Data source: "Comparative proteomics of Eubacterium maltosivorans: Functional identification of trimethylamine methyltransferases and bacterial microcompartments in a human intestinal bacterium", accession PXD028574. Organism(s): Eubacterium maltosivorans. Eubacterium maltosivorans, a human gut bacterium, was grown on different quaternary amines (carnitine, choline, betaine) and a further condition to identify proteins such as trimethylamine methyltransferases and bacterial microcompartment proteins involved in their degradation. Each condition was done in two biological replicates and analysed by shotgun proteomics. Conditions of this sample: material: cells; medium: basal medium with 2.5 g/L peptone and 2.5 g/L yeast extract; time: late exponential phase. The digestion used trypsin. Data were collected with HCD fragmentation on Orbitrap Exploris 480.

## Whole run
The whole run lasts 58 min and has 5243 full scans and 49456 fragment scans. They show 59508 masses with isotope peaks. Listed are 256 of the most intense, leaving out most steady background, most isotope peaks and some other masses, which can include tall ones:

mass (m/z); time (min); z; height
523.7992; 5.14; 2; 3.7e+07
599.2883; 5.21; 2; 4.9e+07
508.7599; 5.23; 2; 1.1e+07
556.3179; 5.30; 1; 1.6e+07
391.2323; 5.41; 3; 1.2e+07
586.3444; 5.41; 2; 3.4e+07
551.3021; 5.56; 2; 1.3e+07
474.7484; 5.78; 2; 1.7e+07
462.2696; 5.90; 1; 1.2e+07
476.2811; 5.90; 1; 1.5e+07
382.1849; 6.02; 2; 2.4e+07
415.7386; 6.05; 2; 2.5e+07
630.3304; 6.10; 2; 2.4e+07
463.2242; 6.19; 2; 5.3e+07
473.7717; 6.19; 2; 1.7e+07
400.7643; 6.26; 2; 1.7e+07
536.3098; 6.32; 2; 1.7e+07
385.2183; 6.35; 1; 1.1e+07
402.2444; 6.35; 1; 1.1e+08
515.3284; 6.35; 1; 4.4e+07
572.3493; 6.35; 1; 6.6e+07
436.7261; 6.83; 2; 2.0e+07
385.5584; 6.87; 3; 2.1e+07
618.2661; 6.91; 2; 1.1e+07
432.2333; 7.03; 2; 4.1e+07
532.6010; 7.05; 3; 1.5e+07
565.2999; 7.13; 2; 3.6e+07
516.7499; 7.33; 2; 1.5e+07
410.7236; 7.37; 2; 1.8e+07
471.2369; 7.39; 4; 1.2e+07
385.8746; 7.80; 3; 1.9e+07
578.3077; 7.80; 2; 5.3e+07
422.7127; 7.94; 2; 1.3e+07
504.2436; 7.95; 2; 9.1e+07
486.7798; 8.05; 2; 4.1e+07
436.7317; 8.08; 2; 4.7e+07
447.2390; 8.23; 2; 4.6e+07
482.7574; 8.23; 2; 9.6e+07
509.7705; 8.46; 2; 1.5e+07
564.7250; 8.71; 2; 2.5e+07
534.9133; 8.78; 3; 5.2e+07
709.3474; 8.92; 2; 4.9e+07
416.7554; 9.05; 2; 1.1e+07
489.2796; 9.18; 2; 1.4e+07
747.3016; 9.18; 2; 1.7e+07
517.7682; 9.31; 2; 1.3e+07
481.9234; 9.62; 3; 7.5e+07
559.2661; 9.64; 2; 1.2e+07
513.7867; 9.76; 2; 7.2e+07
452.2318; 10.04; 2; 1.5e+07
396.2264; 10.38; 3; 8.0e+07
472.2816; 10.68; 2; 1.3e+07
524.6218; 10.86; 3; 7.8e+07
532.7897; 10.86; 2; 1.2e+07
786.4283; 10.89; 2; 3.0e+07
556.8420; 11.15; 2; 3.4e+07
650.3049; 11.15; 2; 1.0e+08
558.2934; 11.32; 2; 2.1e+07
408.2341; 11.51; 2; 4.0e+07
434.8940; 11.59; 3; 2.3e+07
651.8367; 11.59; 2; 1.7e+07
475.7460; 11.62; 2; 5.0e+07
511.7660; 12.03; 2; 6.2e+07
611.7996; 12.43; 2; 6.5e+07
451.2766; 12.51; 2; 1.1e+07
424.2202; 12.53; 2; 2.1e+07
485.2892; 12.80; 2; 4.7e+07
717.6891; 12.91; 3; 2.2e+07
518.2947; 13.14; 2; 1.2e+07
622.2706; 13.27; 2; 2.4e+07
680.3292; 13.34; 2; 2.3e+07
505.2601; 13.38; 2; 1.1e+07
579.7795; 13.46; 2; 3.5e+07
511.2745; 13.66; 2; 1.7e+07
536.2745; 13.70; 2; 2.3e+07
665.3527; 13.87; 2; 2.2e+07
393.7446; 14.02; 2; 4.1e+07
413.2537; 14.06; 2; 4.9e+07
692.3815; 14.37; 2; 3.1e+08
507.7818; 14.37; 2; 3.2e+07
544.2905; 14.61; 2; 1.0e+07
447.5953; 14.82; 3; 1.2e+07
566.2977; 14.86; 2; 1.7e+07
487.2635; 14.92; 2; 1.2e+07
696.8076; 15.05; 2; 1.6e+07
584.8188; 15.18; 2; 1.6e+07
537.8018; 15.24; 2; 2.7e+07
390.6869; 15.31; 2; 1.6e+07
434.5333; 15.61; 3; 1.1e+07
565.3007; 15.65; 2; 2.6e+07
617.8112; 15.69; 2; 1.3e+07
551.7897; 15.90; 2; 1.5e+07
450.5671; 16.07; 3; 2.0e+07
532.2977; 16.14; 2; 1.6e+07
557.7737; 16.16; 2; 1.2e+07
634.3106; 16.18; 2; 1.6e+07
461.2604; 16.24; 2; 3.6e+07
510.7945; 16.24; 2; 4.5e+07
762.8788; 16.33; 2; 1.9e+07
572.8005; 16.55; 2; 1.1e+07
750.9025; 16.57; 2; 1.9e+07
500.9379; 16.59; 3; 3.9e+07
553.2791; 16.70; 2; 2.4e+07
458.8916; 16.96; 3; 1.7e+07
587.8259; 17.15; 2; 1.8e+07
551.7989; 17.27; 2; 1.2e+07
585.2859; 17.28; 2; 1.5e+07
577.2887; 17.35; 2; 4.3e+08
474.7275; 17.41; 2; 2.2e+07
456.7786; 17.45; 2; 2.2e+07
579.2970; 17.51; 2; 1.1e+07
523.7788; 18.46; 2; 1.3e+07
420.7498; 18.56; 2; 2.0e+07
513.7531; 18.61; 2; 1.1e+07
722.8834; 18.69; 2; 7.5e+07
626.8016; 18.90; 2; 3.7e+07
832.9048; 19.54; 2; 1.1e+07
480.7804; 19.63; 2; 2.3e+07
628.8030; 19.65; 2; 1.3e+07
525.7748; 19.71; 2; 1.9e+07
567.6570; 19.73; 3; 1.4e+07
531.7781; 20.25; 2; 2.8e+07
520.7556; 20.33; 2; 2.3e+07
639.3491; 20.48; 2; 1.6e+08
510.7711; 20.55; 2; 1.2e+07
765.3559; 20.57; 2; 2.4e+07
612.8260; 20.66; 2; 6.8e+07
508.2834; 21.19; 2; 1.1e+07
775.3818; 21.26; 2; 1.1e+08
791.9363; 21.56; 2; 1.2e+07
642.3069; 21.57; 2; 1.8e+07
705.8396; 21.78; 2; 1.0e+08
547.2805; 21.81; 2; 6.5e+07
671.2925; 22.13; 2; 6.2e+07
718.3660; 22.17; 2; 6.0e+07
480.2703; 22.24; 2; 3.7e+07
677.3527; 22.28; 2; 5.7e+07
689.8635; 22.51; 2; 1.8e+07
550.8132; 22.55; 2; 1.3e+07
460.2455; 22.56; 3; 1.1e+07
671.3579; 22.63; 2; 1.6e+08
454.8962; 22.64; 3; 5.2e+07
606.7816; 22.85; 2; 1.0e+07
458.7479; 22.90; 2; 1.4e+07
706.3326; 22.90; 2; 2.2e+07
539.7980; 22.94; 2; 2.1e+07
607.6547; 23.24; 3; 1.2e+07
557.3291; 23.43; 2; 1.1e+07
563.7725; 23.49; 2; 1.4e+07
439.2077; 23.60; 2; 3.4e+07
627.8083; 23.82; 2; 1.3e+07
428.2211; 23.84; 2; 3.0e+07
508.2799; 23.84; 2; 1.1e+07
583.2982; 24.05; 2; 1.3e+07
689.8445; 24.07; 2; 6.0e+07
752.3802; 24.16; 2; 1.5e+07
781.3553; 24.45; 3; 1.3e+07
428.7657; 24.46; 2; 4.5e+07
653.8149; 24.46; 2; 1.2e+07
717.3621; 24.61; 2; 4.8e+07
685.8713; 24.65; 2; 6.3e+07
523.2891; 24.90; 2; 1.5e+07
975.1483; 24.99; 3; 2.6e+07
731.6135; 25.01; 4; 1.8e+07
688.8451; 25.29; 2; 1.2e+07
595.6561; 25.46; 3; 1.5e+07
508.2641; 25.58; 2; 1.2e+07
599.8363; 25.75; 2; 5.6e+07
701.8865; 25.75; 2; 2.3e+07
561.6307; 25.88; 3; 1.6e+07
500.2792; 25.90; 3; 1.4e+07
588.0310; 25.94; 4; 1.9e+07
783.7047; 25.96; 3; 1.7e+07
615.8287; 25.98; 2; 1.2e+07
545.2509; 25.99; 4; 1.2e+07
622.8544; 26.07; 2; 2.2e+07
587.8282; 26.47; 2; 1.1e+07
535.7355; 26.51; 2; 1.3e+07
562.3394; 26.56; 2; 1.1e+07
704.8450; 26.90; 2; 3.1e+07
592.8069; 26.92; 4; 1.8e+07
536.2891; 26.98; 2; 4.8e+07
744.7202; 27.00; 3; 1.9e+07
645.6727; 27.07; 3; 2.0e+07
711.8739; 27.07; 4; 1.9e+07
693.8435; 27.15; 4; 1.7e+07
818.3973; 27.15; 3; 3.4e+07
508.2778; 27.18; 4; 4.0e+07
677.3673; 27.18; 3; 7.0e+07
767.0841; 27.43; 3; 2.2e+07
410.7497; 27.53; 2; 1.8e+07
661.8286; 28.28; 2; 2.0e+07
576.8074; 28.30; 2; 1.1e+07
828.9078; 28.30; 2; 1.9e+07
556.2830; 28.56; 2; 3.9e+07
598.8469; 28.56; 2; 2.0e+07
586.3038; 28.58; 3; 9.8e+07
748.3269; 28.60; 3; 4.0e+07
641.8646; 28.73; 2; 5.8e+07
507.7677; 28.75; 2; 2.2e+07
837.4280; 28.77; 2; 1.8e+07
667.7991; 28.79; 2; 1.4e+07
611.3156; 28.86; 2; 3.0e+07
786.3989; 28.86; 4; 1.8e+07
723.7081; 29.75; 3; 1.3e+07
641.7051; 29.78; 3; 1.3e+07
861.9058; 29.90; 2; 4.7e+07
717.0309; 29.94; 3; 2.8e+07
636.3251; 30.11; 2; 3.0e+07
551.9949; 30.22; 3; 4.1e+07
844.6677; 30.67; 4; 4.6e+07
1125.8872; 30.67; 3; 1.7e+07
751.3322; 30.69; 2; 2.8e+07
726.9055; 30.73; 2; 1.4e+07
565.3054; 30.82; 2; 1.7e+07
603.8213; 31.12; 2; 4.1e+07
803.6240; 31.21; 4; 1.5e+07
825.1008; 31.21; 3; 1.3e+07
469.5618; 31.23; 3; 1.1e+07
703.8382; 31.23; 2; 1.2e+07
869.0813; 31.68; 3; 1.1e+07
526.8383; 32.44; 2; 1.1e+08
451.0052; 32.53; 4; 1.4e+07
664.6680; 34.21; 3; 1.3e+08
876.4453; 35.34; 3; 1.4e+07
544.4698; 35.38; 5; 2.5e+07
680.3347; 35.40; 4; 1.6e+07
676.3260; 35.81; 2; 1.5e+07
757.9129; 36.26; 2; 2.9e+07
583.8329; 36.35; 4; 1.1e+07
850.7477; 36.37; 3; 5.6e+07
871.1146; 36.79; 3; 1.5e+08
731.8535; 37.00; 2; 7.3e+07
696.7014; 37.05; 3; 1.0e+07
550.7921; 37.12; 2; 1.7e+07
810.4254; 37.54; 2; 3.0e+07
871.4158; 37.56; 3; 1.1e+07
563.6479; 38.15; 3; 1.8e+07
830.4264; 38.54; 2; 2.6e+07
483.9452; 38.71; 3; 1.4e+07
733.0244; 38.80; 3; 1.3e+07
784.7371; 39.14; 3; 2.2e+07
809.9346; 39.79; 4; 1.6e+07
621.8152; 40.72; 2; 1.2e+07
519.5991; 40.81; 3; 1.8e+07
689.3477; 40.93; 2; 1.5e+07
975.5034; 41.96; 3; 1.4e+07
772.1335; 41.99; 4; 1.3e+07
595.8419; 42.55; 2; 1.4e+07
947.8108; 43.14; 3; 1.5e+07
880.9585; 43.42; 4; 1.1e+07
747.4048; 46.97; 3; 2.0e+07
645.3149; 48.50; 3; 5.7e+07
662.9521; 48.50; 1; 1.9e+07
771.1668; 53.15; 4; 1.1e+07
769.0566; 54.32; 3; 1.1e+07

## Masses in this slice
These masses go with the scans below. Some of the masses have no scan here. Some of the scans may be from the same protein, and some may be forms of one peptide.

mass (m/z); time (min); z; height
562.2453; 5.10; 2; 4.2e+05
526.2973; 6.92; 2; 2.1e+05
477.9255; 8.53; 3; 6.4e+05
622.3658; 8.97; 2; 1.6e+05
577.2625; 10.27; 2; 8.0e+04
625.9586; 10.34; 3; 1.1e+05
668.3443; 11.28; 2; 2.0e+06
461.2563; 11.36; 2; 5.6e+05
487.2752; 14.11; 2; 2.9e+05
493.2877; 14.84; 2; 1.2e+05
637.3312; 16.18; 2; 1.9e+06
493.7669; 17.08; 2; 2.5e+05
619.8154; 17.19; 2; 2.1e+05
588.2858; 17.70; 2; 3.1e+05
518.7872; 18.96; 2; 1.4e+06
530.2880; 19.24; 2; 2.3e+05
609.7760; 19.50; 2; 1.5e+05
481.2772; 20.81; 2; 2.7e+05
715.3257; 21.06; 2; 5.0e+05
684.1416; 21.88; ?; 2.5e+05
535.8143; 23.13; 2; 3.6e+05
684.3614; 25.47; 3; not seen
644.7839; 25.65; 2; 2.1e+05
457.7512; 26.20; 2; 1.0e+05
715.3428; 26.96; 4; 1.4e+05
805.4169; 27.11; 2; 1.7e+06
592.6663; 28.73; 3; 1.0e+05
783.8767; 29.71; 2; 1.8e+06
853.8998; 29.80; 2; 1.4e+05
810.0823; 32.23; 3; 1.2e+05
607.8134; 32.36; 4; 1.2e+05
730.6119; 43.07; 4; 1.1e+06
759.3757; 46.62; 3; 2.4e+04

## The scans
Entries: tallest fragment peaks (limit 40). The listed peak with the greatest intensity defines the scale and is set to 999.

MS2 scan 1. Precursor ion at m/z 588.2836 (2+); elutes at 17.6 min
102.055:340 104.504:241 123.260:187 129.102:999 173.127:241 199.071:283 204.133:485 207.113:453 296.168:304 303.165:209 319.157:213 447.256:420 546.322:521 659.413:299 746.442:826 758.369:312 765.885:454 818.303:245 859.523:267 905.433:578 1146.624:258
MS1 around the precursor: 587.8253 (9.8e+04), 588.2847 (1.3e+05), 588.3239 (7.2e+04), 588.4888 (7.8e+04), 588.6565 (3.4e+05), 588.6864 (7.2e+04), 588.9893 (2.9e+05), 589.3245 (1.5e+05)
Identified fragments: no ion series assigned
Sequences that fit: none found

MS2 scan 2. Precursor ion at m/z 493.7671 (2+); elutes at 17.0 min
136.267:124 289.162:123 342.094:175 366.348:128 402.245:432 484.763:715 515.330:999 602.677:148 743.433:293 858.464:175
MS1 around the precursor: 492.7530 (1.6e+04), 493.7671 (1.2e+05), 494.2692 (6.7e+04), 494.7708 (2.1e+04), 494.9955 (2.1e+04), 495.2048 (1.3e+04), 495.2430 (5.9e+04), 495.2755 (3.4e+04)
Identified fragments: 289.162 -> y2 +NR; 402.245 -> y3 +L; 515.330 -> y4 +L; 743.433 -> y6 +DI; 858.464 -> y7 +D; 342.094 -> b3-17; 484.763 -> precursor-18^2
Sequences that fit:
1. QDDILLNR [0.99]

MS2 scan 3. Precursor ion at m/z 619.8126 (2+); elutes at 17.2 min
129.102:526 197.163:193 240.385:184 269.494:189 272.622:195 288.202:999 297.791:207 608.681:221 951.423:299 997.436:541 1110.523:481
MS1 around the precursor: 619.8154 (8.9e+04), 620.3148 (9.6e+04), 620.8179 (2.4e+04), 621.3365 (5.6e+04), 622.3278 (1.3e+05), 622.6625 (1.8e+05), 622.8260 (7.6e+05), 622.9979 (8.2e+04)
Identified fragments: 288.202 -> y2 +LR; 997.436 -> y9; 1110.523 -> y10 +L; 951.423 -> b9
Sequences that fit:
1. KLGMDGYGELR [0.90]

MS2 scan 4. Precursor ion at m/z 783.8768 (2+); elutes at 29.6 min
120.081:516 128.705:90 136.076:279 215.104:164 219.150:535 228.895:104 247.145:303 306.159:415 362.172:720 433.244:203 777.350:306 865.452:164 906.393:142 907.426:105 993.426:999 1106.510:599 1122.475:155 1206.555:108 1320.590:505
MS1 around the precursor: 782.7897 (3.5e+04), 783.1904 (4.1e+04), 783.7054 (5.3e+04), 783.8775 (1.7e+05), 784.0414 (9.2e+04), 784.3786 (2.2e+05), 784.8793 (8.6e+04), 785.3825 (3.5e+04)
Identified fragments: 306.159 -> y2 +MR; 777.350 -> y6; 906.393 -> y7 +E; 993.426 -> y8 +S; 1106.510 -> y9 +L; 1320.590 -> y11 +DV; 247.145 -> b2 +FV; 362.172 -> b3 +D; 219.150 -> a2; 215.104 -> internal-VD; 120.081 -> F immonium
Sequences that fit:
1. FVDVLSENEIDMR [0.99]

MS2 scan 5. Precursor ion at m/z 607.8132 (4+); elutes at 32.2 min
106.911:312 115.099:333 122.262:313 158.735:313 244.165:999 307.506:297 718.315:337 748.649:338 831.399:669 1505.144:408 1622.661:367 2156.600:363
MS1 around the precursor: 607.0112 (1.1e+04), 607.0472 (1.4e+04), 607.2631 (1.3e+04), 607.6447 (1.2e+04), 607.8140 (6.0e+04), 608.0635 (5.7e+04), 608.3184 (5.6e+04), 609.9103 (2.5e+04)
Identified fragments: 244.165 -> y2 +PK; 718.315 -> b6; 831.399 -> b7 +L
Sequences that fit:
1. ERYPGDLVLVDLDAEERVDPK [0.60]

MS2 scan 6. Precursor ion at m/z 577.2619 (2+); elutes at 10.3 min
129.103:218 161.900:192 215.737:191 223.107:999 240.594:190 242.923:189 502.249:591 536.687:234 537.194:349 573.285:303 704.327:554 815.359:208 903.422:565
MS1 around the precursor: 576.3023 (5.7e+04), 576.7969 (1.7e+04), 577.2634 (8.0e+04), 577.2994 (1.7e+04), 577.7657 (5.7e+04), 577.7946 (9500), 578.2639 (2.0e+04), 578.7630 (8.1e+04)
Identified fragments: 502.249 -> y4; 573.285 -> y5 +A; 704.327 -> y6 +M; 903.422 -> y8 +AQ; 129.103 -> y1-18; 815.359 -> y7-17; 223.107 -> a2
Sequences that fit:
1. SYAQMAPEEK [0.90]

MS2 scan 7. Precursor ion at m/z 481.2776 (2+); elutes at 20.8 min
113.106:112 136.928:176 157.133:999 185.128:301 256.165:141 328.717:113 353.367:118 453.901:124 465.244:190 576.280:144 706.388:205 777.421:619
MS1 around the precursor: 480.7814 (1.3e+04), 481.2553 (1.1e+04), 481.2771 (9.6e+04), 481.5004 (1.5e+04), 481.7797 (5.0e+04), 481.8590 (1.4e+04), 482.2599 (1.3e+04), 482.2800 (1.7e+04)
Identified fragments: 465.244 -> y4; 706.388 -> y6 +LQ; 777.421 -> y7 +A; 185.128 -> b2 +AI; 256.165 -> b3 +A; 576.280 -> y5-17; 157.133 -> a2
Sequences that fit:
1. AIALQFGNK [0.90]

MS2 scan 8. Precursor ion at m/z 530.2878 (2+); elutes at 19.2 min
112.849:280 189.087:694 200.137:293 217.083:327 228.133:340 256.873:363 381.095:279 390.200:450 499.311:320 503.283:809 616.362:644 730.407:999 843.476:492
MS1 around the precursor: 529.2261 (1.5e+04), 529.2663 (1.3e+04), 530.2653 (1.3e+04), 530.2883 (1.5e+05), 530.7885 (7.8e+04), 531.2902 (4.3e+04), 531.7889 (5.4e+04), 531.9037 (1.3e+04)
Identified fragments: 390.200 -> y3 +NEK; 503.283 -> y4 +I; 616.362 -> y5 +I; 730.407 -> y6 +N; 217.083 -> b2 +DT; 189.087 -> a2; 228.133 -> internal-LN
Sequences that fit:
1. DTLNIINEK [0.99]

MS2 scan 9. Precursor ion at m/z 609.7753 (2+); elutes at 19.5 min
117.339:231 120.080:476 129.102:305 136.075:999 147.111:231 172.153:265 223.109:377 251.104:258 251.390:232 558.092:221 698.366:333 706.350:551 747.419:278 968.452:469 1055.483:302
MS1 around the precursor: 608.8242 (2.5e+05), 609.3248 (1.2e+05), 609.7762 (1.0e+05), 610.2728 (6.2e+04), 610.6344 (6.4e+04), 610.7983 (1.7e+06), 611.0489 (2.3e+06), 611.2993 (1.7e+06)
Identified fragments: 147.111 -> y1 +K; 706.350 -> y6; 968.452 -> y8 +FD; 1055.483 -> y9 +S; 251.104 -> b2 +YS; 129.102 -> y1-18; 223.109 -> a2; 120.080 -> F immonium; 136.075 -> Y immonium
Sequences that fit:
1. YSFDTMNNVK [0.90]

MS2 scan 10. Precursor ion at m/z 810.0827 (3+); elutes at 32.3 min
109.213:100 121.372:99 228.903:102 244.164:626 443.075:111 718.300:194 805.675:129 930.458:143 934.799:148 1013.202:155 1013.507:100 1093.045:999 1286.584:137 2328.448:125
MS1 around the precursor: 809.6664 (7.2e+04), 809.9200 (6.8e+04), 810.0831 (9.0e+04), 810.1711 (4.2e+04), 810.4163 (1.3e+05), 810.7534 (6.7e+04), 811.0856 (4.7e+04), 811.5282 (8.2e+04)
Identified fragments: 244.164 -> y2 +PK; 930.458 -> b8; 1093.045 -> b19^2
Sequences that fit:
1. ERYPGDLVLVDLDAEERVDPK [0.60]

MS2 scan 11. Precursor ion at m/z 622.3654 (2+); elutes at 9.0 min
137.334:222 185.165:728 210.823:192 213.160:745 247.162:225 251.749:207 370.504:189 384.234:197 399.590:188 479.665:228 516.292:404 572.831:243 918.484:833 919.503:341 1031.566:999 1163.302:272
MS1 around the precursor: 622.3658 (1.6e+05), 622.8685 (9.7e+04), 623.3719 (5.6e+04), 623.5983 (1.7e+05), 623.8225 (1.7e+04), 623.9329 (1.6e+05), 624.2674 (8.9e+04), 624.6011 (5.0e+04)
Identified fragments: 918.484 -> y8; 1031.566 -> y9 +I; 516.292 -> y9^2; 572.831 -> y10^2 +L; 213.160 -> b2 +VL; 185.165 -> a2
Sequences that fit:
1. VLIDDDGKIKK [0.90]

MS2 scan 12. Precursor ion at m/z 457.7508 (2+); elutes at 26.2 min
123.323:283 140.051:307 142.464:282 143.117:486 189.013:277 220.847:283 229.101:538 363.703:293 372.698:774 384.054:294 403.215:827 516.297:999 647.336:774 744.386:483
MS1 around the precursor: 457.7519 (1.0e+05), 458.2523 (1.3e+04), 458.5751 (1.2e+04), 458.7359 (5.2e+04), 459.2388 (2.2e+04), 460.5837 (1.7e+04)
Identified fragments: 403.215 -> y3 +PMR; 516.297 -> y4 +I; 647.336 -> y5 +M; 744.386 -> y6 +P; 372.698 -> y6^2; 143.117 -> a2; 229.101 -> internal-PM
Sequences that fit:
1. GLPMIPMR [0.99]

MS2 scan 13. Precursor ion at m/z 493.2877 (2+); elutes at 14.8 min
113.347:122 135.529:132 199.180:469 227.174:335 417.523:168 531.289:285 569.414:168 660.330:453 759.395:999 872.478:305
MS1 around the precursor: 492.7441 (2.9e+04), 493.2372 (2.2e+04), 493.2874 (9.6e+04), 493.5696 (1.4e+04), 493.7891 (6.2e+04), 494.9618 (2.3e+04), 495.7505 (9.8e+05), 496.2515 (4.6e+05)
Identified fragments: 531.289 -> y4; 660.330 -> y5 +E; 759.395 -> y6 +V; 872.478 -> y7 +L; 227.174 -> b2 +IL; 199.180 -> a2
Sequences that fit:
1. ILVEVQER [0.99]

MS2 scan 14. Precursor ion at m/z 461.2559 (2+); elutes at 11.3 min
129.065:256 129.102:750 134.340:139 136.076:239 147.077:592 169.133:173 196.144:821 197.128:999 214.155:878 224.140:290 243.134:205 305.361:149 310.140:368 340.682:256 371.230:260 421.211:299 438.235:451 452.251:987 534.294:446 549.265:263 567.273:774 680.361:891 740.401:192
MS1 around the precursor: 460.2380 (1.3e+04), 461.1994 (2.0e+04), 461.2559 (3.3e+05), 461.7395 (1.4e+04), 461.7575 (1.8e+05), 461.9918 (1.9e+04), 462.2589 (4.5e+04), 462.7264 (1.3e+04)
Identified fragments: 147.077 -> y1 +Q; 310.140 -> y2 +Y; 438.235 -> y3 +K; 567.273 -> y4 +E; 680.361 -> y5 +L; 340.682 -> y5^2; 129.065 -> y1-18; 421.211 -> y3-17; 549.265 -> y4-18; 224.140 -> b2-18; 214.155 -> a2; 452.251 -> precursor-18^2; 243.134 -> internal-LE; 371.230 -> internal-LEK; 534.294 -> internal-LEKY; 136.076 -> Y immonium
Sequences that fit:
1. QILEKYQ [0.99]

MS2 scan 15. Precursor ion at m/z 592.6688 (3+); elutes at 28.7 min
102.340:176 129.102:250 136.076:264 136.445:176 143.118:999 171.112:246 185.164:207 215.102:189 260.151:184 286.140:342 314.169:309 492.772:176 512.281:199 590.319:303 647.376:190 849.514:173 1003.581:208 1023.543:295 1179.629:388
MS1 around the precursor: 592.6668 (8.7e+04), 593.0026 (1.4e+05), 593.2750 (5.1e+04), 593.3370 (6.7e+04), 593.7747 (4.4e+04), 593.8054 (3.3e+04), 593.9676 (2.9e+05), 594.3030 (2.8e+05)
Identified fragments: 1023.543 -> y10; 512.281 -> y10^2; 1179.629 -> y12 +GV; 590.319 -> y12^2; 171.112 -> b2 +GI; 286.140 -> b3 +D; 129.102 -> y1-18; 143.118 -> a2; 215.102 -> internal-DV; 314.169 -> internal-DVV
Sequences that fit:
1. GIDVVIGVGGGKTFDTIK [0.60]

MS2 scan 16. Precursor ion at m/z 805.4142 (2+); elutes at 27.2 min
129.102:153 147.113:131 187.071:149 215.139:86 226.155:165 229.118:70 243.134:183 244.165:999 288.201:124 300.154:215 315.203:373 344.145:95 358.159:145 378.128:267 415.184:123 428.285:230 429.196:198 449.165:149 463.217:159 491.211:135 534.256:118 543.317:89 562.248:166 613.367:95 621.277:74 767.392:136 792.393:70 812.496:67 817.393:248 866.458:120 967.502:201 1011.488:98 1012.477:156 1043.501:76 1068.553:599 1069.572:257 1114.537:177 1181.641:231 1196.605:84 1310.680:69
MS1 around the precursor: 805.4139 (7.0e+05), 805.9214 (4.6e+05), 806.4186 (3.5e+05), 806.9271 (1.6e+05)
Identified fragments: 147.113 -> y1 +K; 767.392 -> y6; 866.458 -> y7 +V; 967.502 -> y8 +T; 1068.553 -> y9 +T; 1181.641 -> y10 +I; 1310.680 -> y11 +E; 187.071 -> b2 +GE; 300.154 -> b3 +L; 429.196 -> b4 +E; 129.102 -> y1-18
Sequences that fit:
1. GELEITTVNETYLK [0.90]

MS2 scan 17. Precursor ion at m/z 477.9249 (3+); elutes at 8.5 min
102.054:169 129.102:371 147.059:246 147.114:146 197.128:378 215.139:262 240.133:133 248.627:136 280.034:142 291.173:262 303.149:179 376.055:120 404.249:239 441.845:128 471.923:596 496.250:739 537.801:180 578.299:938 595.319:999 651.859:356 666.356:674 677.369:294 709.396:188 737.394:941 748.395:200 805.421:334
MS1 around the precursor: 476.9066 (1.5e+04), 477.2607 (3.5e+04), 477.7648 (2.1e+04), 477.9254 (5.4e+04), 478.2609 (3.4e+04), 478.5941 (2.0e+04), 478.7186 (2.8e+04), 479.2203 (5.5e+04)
Identified fragments: 147.114 -> y1 +K; 404.249 -> y3 +KE; 578.299 -> y4 +C[Propionamide]; 677.369 -> y5 +V; 748.395 -> y6 +A; 805.421 -> y7 +G; 537.801 -> y9^2 +RI; 595.319 -> y10^2 +D; 651.859 -> y11^2 +I; 129.102 -> y1-18; 496.250 -> b4-18; 248.627 -> b4-18^2; 666.356 -> b6-18; 737.394 -> b7-18; 102.054 -> a1; 215.139 -> a2; 471.923 -> precursor-18^3; 303.149 -> internal-C[Propionamide]K
Sequences that fit:
1. EIDRIGAVC[Propionamide]KEK [0.90]

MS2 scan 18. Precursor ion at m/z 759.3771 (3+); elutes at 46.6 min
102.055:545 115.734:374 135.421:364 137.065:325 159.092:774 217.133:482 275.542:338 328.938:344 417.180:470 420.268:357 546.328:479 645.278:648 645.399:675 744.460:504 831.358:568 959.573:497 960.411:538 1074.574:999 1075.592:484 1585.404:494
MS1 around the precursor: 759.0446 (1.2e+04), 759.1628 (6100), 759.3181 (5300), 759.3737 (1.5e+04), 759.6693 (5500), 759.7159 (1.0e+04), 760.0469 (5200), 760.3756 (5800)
Identified fragments: no ion series assigned
Sequences that fit: no confident match

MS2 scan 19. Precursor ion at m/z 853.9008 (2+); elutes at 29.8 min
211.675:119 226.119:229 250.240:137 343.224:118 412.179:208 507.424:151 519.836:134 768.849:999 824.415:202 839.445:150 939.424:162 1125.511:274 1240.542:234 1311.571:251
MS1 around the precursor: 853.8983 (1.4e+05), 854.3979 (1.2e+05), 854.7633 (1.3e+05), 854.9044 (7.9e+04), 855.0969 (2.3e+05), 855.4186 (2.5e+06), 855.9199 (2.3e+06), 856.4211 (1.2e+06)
Identified fragments: 824.415 -> y7; 939.424 -> y8 +D; 1125.511 -> y9 +W; 1240.542 -> y10 +D; 1311.571 -> y11 +A; 768.849 -> y14^2 +PGA; 226.119 -> internal-PGA; 412.179 -> internal-PGAAD
Sequences that fit:
1. GLPGAADWDYQMGVAR [0.90]

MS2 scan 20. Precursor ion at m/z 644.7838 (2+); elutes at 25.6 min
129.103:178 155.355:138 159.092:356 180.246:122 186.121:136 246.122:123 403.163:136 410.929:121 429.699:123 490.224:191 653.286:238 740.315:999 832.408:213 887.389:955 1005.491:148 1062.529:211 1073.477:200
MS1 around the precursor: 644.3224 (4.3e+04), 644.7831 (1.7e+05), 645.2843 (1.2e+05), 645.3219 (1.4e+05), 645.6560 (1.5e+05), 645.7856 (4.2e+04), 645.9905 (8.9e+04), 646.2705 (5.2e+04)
Identified fragments: 490.224 -> y4; 653.286 -> y5 +Y; 740.315 -> y6 +S; 887.389 -> y7 +F; 1073.477 -> y8 +W; 159.092 -> W immonium
Sequences that fit:
1. AGSWFSYGEER [0.99]

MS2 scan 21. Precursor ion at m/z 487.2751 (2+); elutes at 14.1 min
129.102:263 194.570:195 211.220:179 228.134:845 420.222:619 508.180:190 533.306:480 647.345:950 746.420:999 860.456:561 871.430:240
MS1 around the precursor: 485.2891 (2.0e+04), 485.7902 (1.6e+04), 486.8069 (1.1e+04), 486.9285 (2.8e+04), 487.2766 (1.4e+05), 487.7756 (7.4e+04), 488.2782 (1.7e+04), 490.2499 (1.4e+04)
Identified fragments: 420.222 -> y4; 533.306 -> y5 +L; 647.345 -> y6 +N; 746.420 -> y7 +V; 860.456 -> y8 +N; 228.134 -> b2 +IN
Sequences that fit:
1. INVNLGTSR [0.99]

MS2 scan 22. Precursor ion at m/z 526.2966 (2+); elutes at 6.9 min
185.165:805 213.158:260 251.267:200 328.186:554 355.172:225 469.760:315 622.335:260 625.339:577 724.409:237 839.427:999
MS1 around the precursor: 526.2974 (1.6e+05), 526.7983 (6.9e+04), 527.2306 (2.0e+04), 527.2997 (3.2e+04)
Identified fragments: 355.172 -> y3 +HQA; 625.339 -> y6 +AKA; 724.409 -> y7 +V; 839.427 -> y8 +D; 469.760 -> y9^2 +V; 213.158 -> b2 +LV; 328.186 -> b3 +D; 185.165 -> a2
Sequences that fit:
1. LVDVAKAHQA [0.99]

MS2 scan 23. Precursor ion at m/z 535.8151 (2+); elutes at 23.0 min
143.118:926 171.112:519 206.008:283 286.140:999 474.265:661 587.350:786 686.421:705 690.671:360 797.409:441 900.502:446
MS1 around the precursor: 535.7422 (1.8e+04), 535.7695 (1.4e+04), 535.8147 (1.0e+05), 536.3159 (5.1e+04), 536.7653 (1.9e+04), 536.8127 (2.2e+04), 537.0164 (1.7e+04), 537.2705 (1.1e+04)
Identified fragments: 474.265 -> y6; 587.350 -> y7 +I; 686.421 -> y8 +V; 900.502 -> y10 +DV; 171.112 -> b2 +GI; 286.140 -> b3 +D; 143.118 -> a2
Sequences that fit:
1. GIDVVIGVGGGK [0.90]

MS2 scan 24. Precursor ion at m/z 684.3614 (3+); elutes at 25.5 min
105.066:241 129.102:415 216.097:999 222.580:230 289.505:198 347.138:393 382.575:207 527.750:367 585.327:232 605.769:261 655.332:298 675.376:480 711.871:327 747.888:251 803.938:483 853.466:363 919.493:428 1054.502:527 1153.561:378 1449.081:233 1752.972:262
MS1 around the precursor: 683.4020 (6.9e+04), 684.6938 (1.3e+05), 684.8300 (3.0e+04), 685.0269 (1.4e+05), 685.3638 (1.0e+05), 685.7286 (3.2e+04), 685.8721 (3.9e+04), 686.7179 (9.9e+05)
Identified fragments: no ion series assigned
Sequences that fit: none found

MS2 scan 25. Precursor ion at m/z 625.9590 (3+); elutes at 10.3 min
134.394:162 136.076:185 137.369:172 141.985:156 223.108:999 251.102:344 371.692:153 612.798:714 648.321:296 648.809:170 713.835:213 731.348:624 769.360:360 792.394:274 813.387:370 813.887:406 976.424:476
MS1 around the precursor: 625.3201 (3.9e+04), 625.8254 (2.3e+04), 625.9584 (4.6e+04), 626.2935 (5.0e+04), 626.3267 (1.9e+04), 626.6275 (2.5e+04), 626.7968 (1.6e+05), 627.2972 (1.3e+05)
Identified fragments: 612.798 -> y10^2; 648.321 -> y11^2 +A; 713.835 -> y12^2 +M; 813.387 -> y14^2 +AQ; 251.102 -> b2 +SY; 769.360 -> y13-17^2; 223.108 -> a2; 136.076 -> Y immonium; 813.887 -> y14^2+i
Sequences that fit:
1. SYAQMAPEEKNDISHR [0.90]

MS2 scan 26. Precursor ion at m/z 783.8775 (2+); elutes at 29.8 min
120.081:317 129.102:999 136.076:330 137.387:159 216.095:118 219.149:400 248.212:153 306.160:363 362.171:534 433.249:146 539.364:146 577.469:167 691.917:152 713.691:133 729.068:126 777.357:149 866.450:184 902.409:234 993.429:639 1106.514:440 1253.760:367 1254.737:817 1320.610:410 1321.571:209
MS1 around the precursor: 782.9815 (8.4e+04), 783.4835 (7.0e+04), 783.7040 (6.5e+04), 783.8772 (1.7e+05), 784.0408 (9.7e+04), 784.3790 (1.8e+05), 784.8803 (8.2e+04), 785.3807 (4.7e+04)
Same precursor as scan 4 and at about the same time. The peaks in common include scan 4's b3, y2, y6, y8, y9 and y11.
Identified fragments: 306.160 -> y2 +MR; 777.357 -> y6; 993.429 -> y8 +SE; 1106.514 -> y9 +L; 1320.610 -> y11 +DV; 362.171 -> b3 +FVD; 219.149 -> a2; 120.081 -> F immonium
Sequences that fit:
1. FVDVLSENEIDMR [0.99]

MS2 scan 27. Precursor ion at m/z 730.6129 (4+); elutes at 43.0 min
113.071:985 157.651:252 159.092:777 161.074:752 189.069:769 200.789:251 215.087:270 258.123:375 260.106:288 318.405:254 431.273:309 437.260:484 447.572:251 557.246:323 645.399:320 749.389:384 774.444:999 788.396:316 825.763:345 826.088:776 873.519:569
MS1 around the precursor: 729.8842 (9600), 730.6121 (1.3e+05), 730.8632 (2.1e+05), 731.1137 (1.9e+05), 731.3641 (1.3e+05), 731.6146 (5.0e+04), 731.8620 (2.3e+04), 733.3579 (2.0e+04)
Identified fragments: 431.273 -> y3 +QKR; 645.399 -> y5 +TI; 774.444 -> y6 +E; 873.519 -> y7 +V; 437.260 -> y7^2; 749.389 -> y20^3; 189.069 -> b2 +GM; 260.106 -> b3 +A; 161.074 -> a2; 258.123 -> internal-AW; 159.092 -> W immonium
Sequences that fit:
1. GMAWLDTGTHDSLIEASNFVETIQKR [0.90]

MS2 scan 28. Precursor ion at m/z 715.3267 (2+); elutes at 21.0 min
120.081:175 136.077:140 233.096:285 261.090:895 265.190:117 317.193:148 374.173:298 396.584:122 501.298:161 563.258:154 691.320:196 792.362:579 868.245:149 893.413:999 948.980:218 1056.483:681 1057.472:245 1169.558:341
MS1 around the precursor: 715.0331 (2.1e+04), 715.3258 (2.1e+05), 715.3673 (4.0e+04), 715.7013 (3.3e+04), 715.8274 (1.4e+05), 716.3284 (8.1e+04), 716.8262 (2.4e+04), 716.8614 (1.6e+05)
Identified fragments: 317.193 -> y3 +AAR; 563.258 -> y5 +MD; 691.320 -> y6 +Q; 792.362 -> y7 +T; 893.413 -> y8 +T; 1056.483 -> y9 +Y; 1169.558 -> y10 +L; 261.090 -> b2 +ME; 374.173 -> b3 +L; 233.096 -> a2; 136.077 -> Y immonium
Sequences that fit:
1. MELYTTQMDAAR [0.99]

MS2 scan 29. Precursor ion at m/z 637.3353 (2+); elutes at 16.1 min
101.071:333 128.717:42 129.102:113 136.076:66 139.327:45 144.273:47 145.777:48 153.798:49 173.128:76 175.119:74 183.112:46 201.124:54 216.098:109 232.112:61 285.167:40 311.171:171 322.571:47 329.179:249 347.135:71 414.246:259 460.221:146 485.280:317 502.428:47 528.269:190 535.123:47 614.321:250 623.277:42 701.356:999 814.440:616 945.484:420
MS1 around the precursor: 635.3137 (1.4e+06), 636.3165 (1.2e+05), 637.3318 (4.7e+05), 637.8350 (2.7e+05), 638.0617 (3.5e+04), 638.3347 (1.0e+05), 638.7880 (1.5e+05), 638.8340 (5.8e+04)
Identified fragments: 175.119 -> y1 +R; 414.246 -> y4 +PAA; 485.280 -> y5 +A; 614.321 -> y6 +E; 701.356 -> y7 +S; 814.440 -> y8 +L; 945.484 -> y9 +M; 201.124 -> b2 +LS; 329.179 -> b3 +Q; 460.221 -> b4 +M; 528.269 -> y10-18^2; 183.112 -> b2-18; 311.171 -> b3-18; 173.128 -> a2; 216.098 -> internal-SQ; 347.135 -> internal-SQM; 101.071 -> Q immonium
Sequences that fit:
1. LSQMLSEAPAAR [0.90]

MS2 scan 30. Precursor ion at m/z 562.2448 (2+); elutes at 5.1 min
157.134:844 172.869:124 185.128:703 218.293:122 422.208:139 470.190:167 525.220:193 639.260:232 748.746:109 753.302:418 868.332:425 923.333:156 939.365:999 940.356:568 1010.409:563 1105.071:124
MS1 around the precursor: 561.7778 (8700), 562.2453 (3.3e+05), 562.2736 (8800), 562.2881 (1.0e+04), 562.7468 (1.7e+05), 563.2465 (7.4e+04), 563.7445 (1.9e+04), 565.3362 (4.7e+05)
Identified fragments: 422.208 -> y3 +C[Propionamide]TK; 525.220 -> y4 +C; 639.260 -> y5 +N; 753.302 -> y6 +N; 868.332 -> y7 +D; 939.365 -> y8 +A; 470.190 -> y8^2; 1010.409 -> y9 +A; 185.128 -> b2 +LA; 157.134 -> a2
Sequences that fit:
1. LAADNNCC[Propionamide]TK [0.75]

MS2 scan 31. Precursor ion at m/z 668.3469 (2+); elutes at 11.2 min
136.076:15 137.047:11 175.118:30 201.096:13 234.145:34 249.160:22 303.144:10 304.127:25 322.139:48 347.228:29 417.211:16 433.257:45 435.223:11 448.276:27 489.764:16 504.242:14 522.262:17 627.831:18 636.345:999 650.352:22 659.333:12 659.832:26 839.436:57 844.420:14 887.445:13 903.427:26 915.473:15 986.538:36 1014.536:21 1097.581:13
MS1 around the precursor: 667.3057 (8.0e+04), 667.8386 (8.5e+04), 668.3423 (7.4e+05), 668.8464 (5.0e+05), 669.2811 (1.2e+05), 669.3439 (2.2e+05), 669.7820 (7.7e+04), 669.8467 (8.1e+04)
Identified fragments: 175.118 -> y1 +R; 903.427 -> y8; 433.257 -> b3 +LYR; 844.420 -> b7; 915.473 -> b8 +A; 1014.536 -> b9 +V; 839.436 -> y8-64; 249.160 -> a2; 986.538 -> a9; 636.345 -> precursor-64^2; 659.333 -> precursor-18^2; 659.832 -> precursor-17^2; 136.076 -> Y immonium
Sequences that fit:
1. LYRPANEAVM[Oxidation]R [0.90]

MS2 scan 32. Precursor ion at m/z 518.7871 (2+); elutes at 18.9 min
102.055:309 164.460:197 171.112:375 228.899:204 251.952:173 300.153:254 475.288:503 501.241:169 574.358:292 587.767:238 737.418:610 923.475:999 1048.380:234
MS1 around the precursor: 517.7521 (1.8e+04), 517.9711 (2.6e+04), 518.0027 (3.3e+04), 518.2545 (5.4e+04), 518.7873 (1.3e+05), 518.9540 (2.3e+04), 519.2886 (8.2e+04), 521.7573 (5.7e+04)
Identified fragments: 475.288 -> y5; 574.358 -> y6 +V; 737.418 -> y7 +Y; 923.475 -> y9 +GE; 171.112 -> b2 +LG; 300.153 -> b3 +E; 102.055 -> E immonium
Sequences that fit:
1. LGEYVSALGK [0.99]

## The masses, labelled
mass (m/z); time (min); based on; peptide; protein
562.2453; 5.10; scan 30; LAADNNCC[Propionamide]TK (uncertain); gldA, if the peptide is right
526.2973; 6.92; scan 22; LVDVAKAHQA; rplT
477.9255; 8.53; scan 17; EIDRIGAVC[Propionamide]KEK; gldA
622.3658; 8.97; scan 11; VLIDDDGKIKK; Dihydroorotase (A0A4P9CAL4)
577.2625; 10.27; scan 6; SYAQMAPEEK; dITP/XTP pyrophosphatase (A0A4P9CD66)
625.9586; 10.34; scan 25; SYAQMAPEEKNDISHR; dITP/XTP pyrophosphatase (A0A4P9CD66)
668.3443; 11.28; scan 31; LYRPANEAVM[Oxidation]R; rplT
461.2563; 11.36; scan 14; QILEKYQ; dITP/XTP pyrophosphatase (A0A4P9CD66)
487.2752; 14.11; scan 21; INVNLGTSR; thiC
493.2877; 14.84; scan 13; ILVEVQER; lon
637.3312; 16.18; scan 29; LSQMLSEAPAAR; Dihydroorotase (A0A4P9CAL4)
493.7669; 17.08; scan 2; QDDILLNR; Uncharacterized protein (A0A4P9CDN0)
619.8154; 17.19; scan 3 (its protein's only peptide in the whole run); KLGMDGYGELR; MurR/RpiR family transcriptional regulator (A0A4P9C9I4) (rests on one peptide)
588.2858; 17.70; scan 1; unassigned; -
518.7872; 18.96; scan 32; LGEYVSALGK; gldA
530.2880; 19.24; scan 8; DTLNIINEK; Uncharacterized protein (A0A4P9CDN0)
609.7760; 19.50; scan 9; YSFDTMNNVK; lon
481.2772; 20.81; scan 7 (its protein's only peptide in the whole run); AIALQFGNK; SDR family NAD(P)-dependent oxidoreductase (A0A4P9C737) (rests on one peptide)
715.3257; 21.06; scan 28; MELYTTQMDAAR; thiC
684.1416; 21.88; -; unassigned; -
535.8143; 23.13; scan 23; GIDVVIGVGGGK; gldA
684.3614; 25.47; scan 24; unassigned; -
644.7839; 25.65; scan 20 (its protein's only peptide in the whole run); AGSWFSYGEER; recA (rests on one peptide)
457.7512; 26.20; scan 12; GLPMIPMR; lon
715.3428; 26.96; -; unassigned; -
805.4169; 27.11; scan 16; GELEITTVNETYLK; rfbA
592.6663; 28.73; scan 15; GIDVVIGVGGGKTFDTIK (uncertain); gldA, if the peptide is right
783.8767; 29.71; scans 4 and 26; FVDVLSENEIDMR; Acetolactate synthase (A0A4P9CDC5)
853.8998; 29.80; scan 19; GLPGAADWDYQMGVAR; thiC
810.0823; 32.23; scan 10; ERYPGDLVLVDLDAEERVDPK (uncertain); Dihydroorotase (A0A4P9CAL4), if the peptide is right
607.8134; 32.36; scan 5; ERYPGDLVLVDLDAEERVDPK (uncertain); Dihydroorotase (A0A4P9CAL4), if the peptide is right
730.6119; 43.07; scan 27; GMAWLDTGTHDSLIEASNFVETIQKR; rfbA
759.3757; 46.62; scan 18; unassigned; -

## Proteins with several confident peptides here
- Scans 2 and 8: 2 peptides of Uncharacterized protein (CPZ25_017540, A0A4P9CDN0). These scans cover residues 262-270 and 507-514 of its 701 residues.
- Scans 6, 14 and 25: 3 peptides of dITP/XTP pyrophosphatase (CPZ25_017590, A0A4P9CD66). These scans cover residues 169-184 and 193-199 of its 199 residues.
- Scans 9, 12 and 13: 3 peptides of Lon protease (lon, A0A4P9CDE1). These scans cover residues 11-18, 91-98 and 584-593 of its 775 residues.
- Scans 11 and 29: 2 peptides of Dihydroorotase (CPZ25_011060, A0A4P9CAL4). These scans cover residues 21-31 and 312-323 of its 390 residues. Scans 5 and 10 may belong here too.
- Scans 16 and 27: 2 peptides of Glucose-1-phosphate thymidylyltransferase (rfbA, A0A4P9C7Z4). These scans cover residues 193-206 and 218-243 of its 293 residues.
- Scans 17, 23 and 32: 3 peptides of Glycerol dehydrogenase (gldA, A0A4P9CCR6). These scans cover residues 21-30 and 72-95 of its 364 residues. Scans 15 and 30 may belong here too.
- Scans 19, 21 and 28: 3 peptides of Phosphomethylpyrimidine synthase (thiC, A0A4P9C6L4). These scans cover residues 1-12, 67-75 and 362-377 of its 444 residues.
- Scans 22 and 31: 2 peptides of Large ribosomal subunit protein bL20 (rplT, A0A4P9C512). These scans cover residues 31-41 and 109-118 of its 118 residues.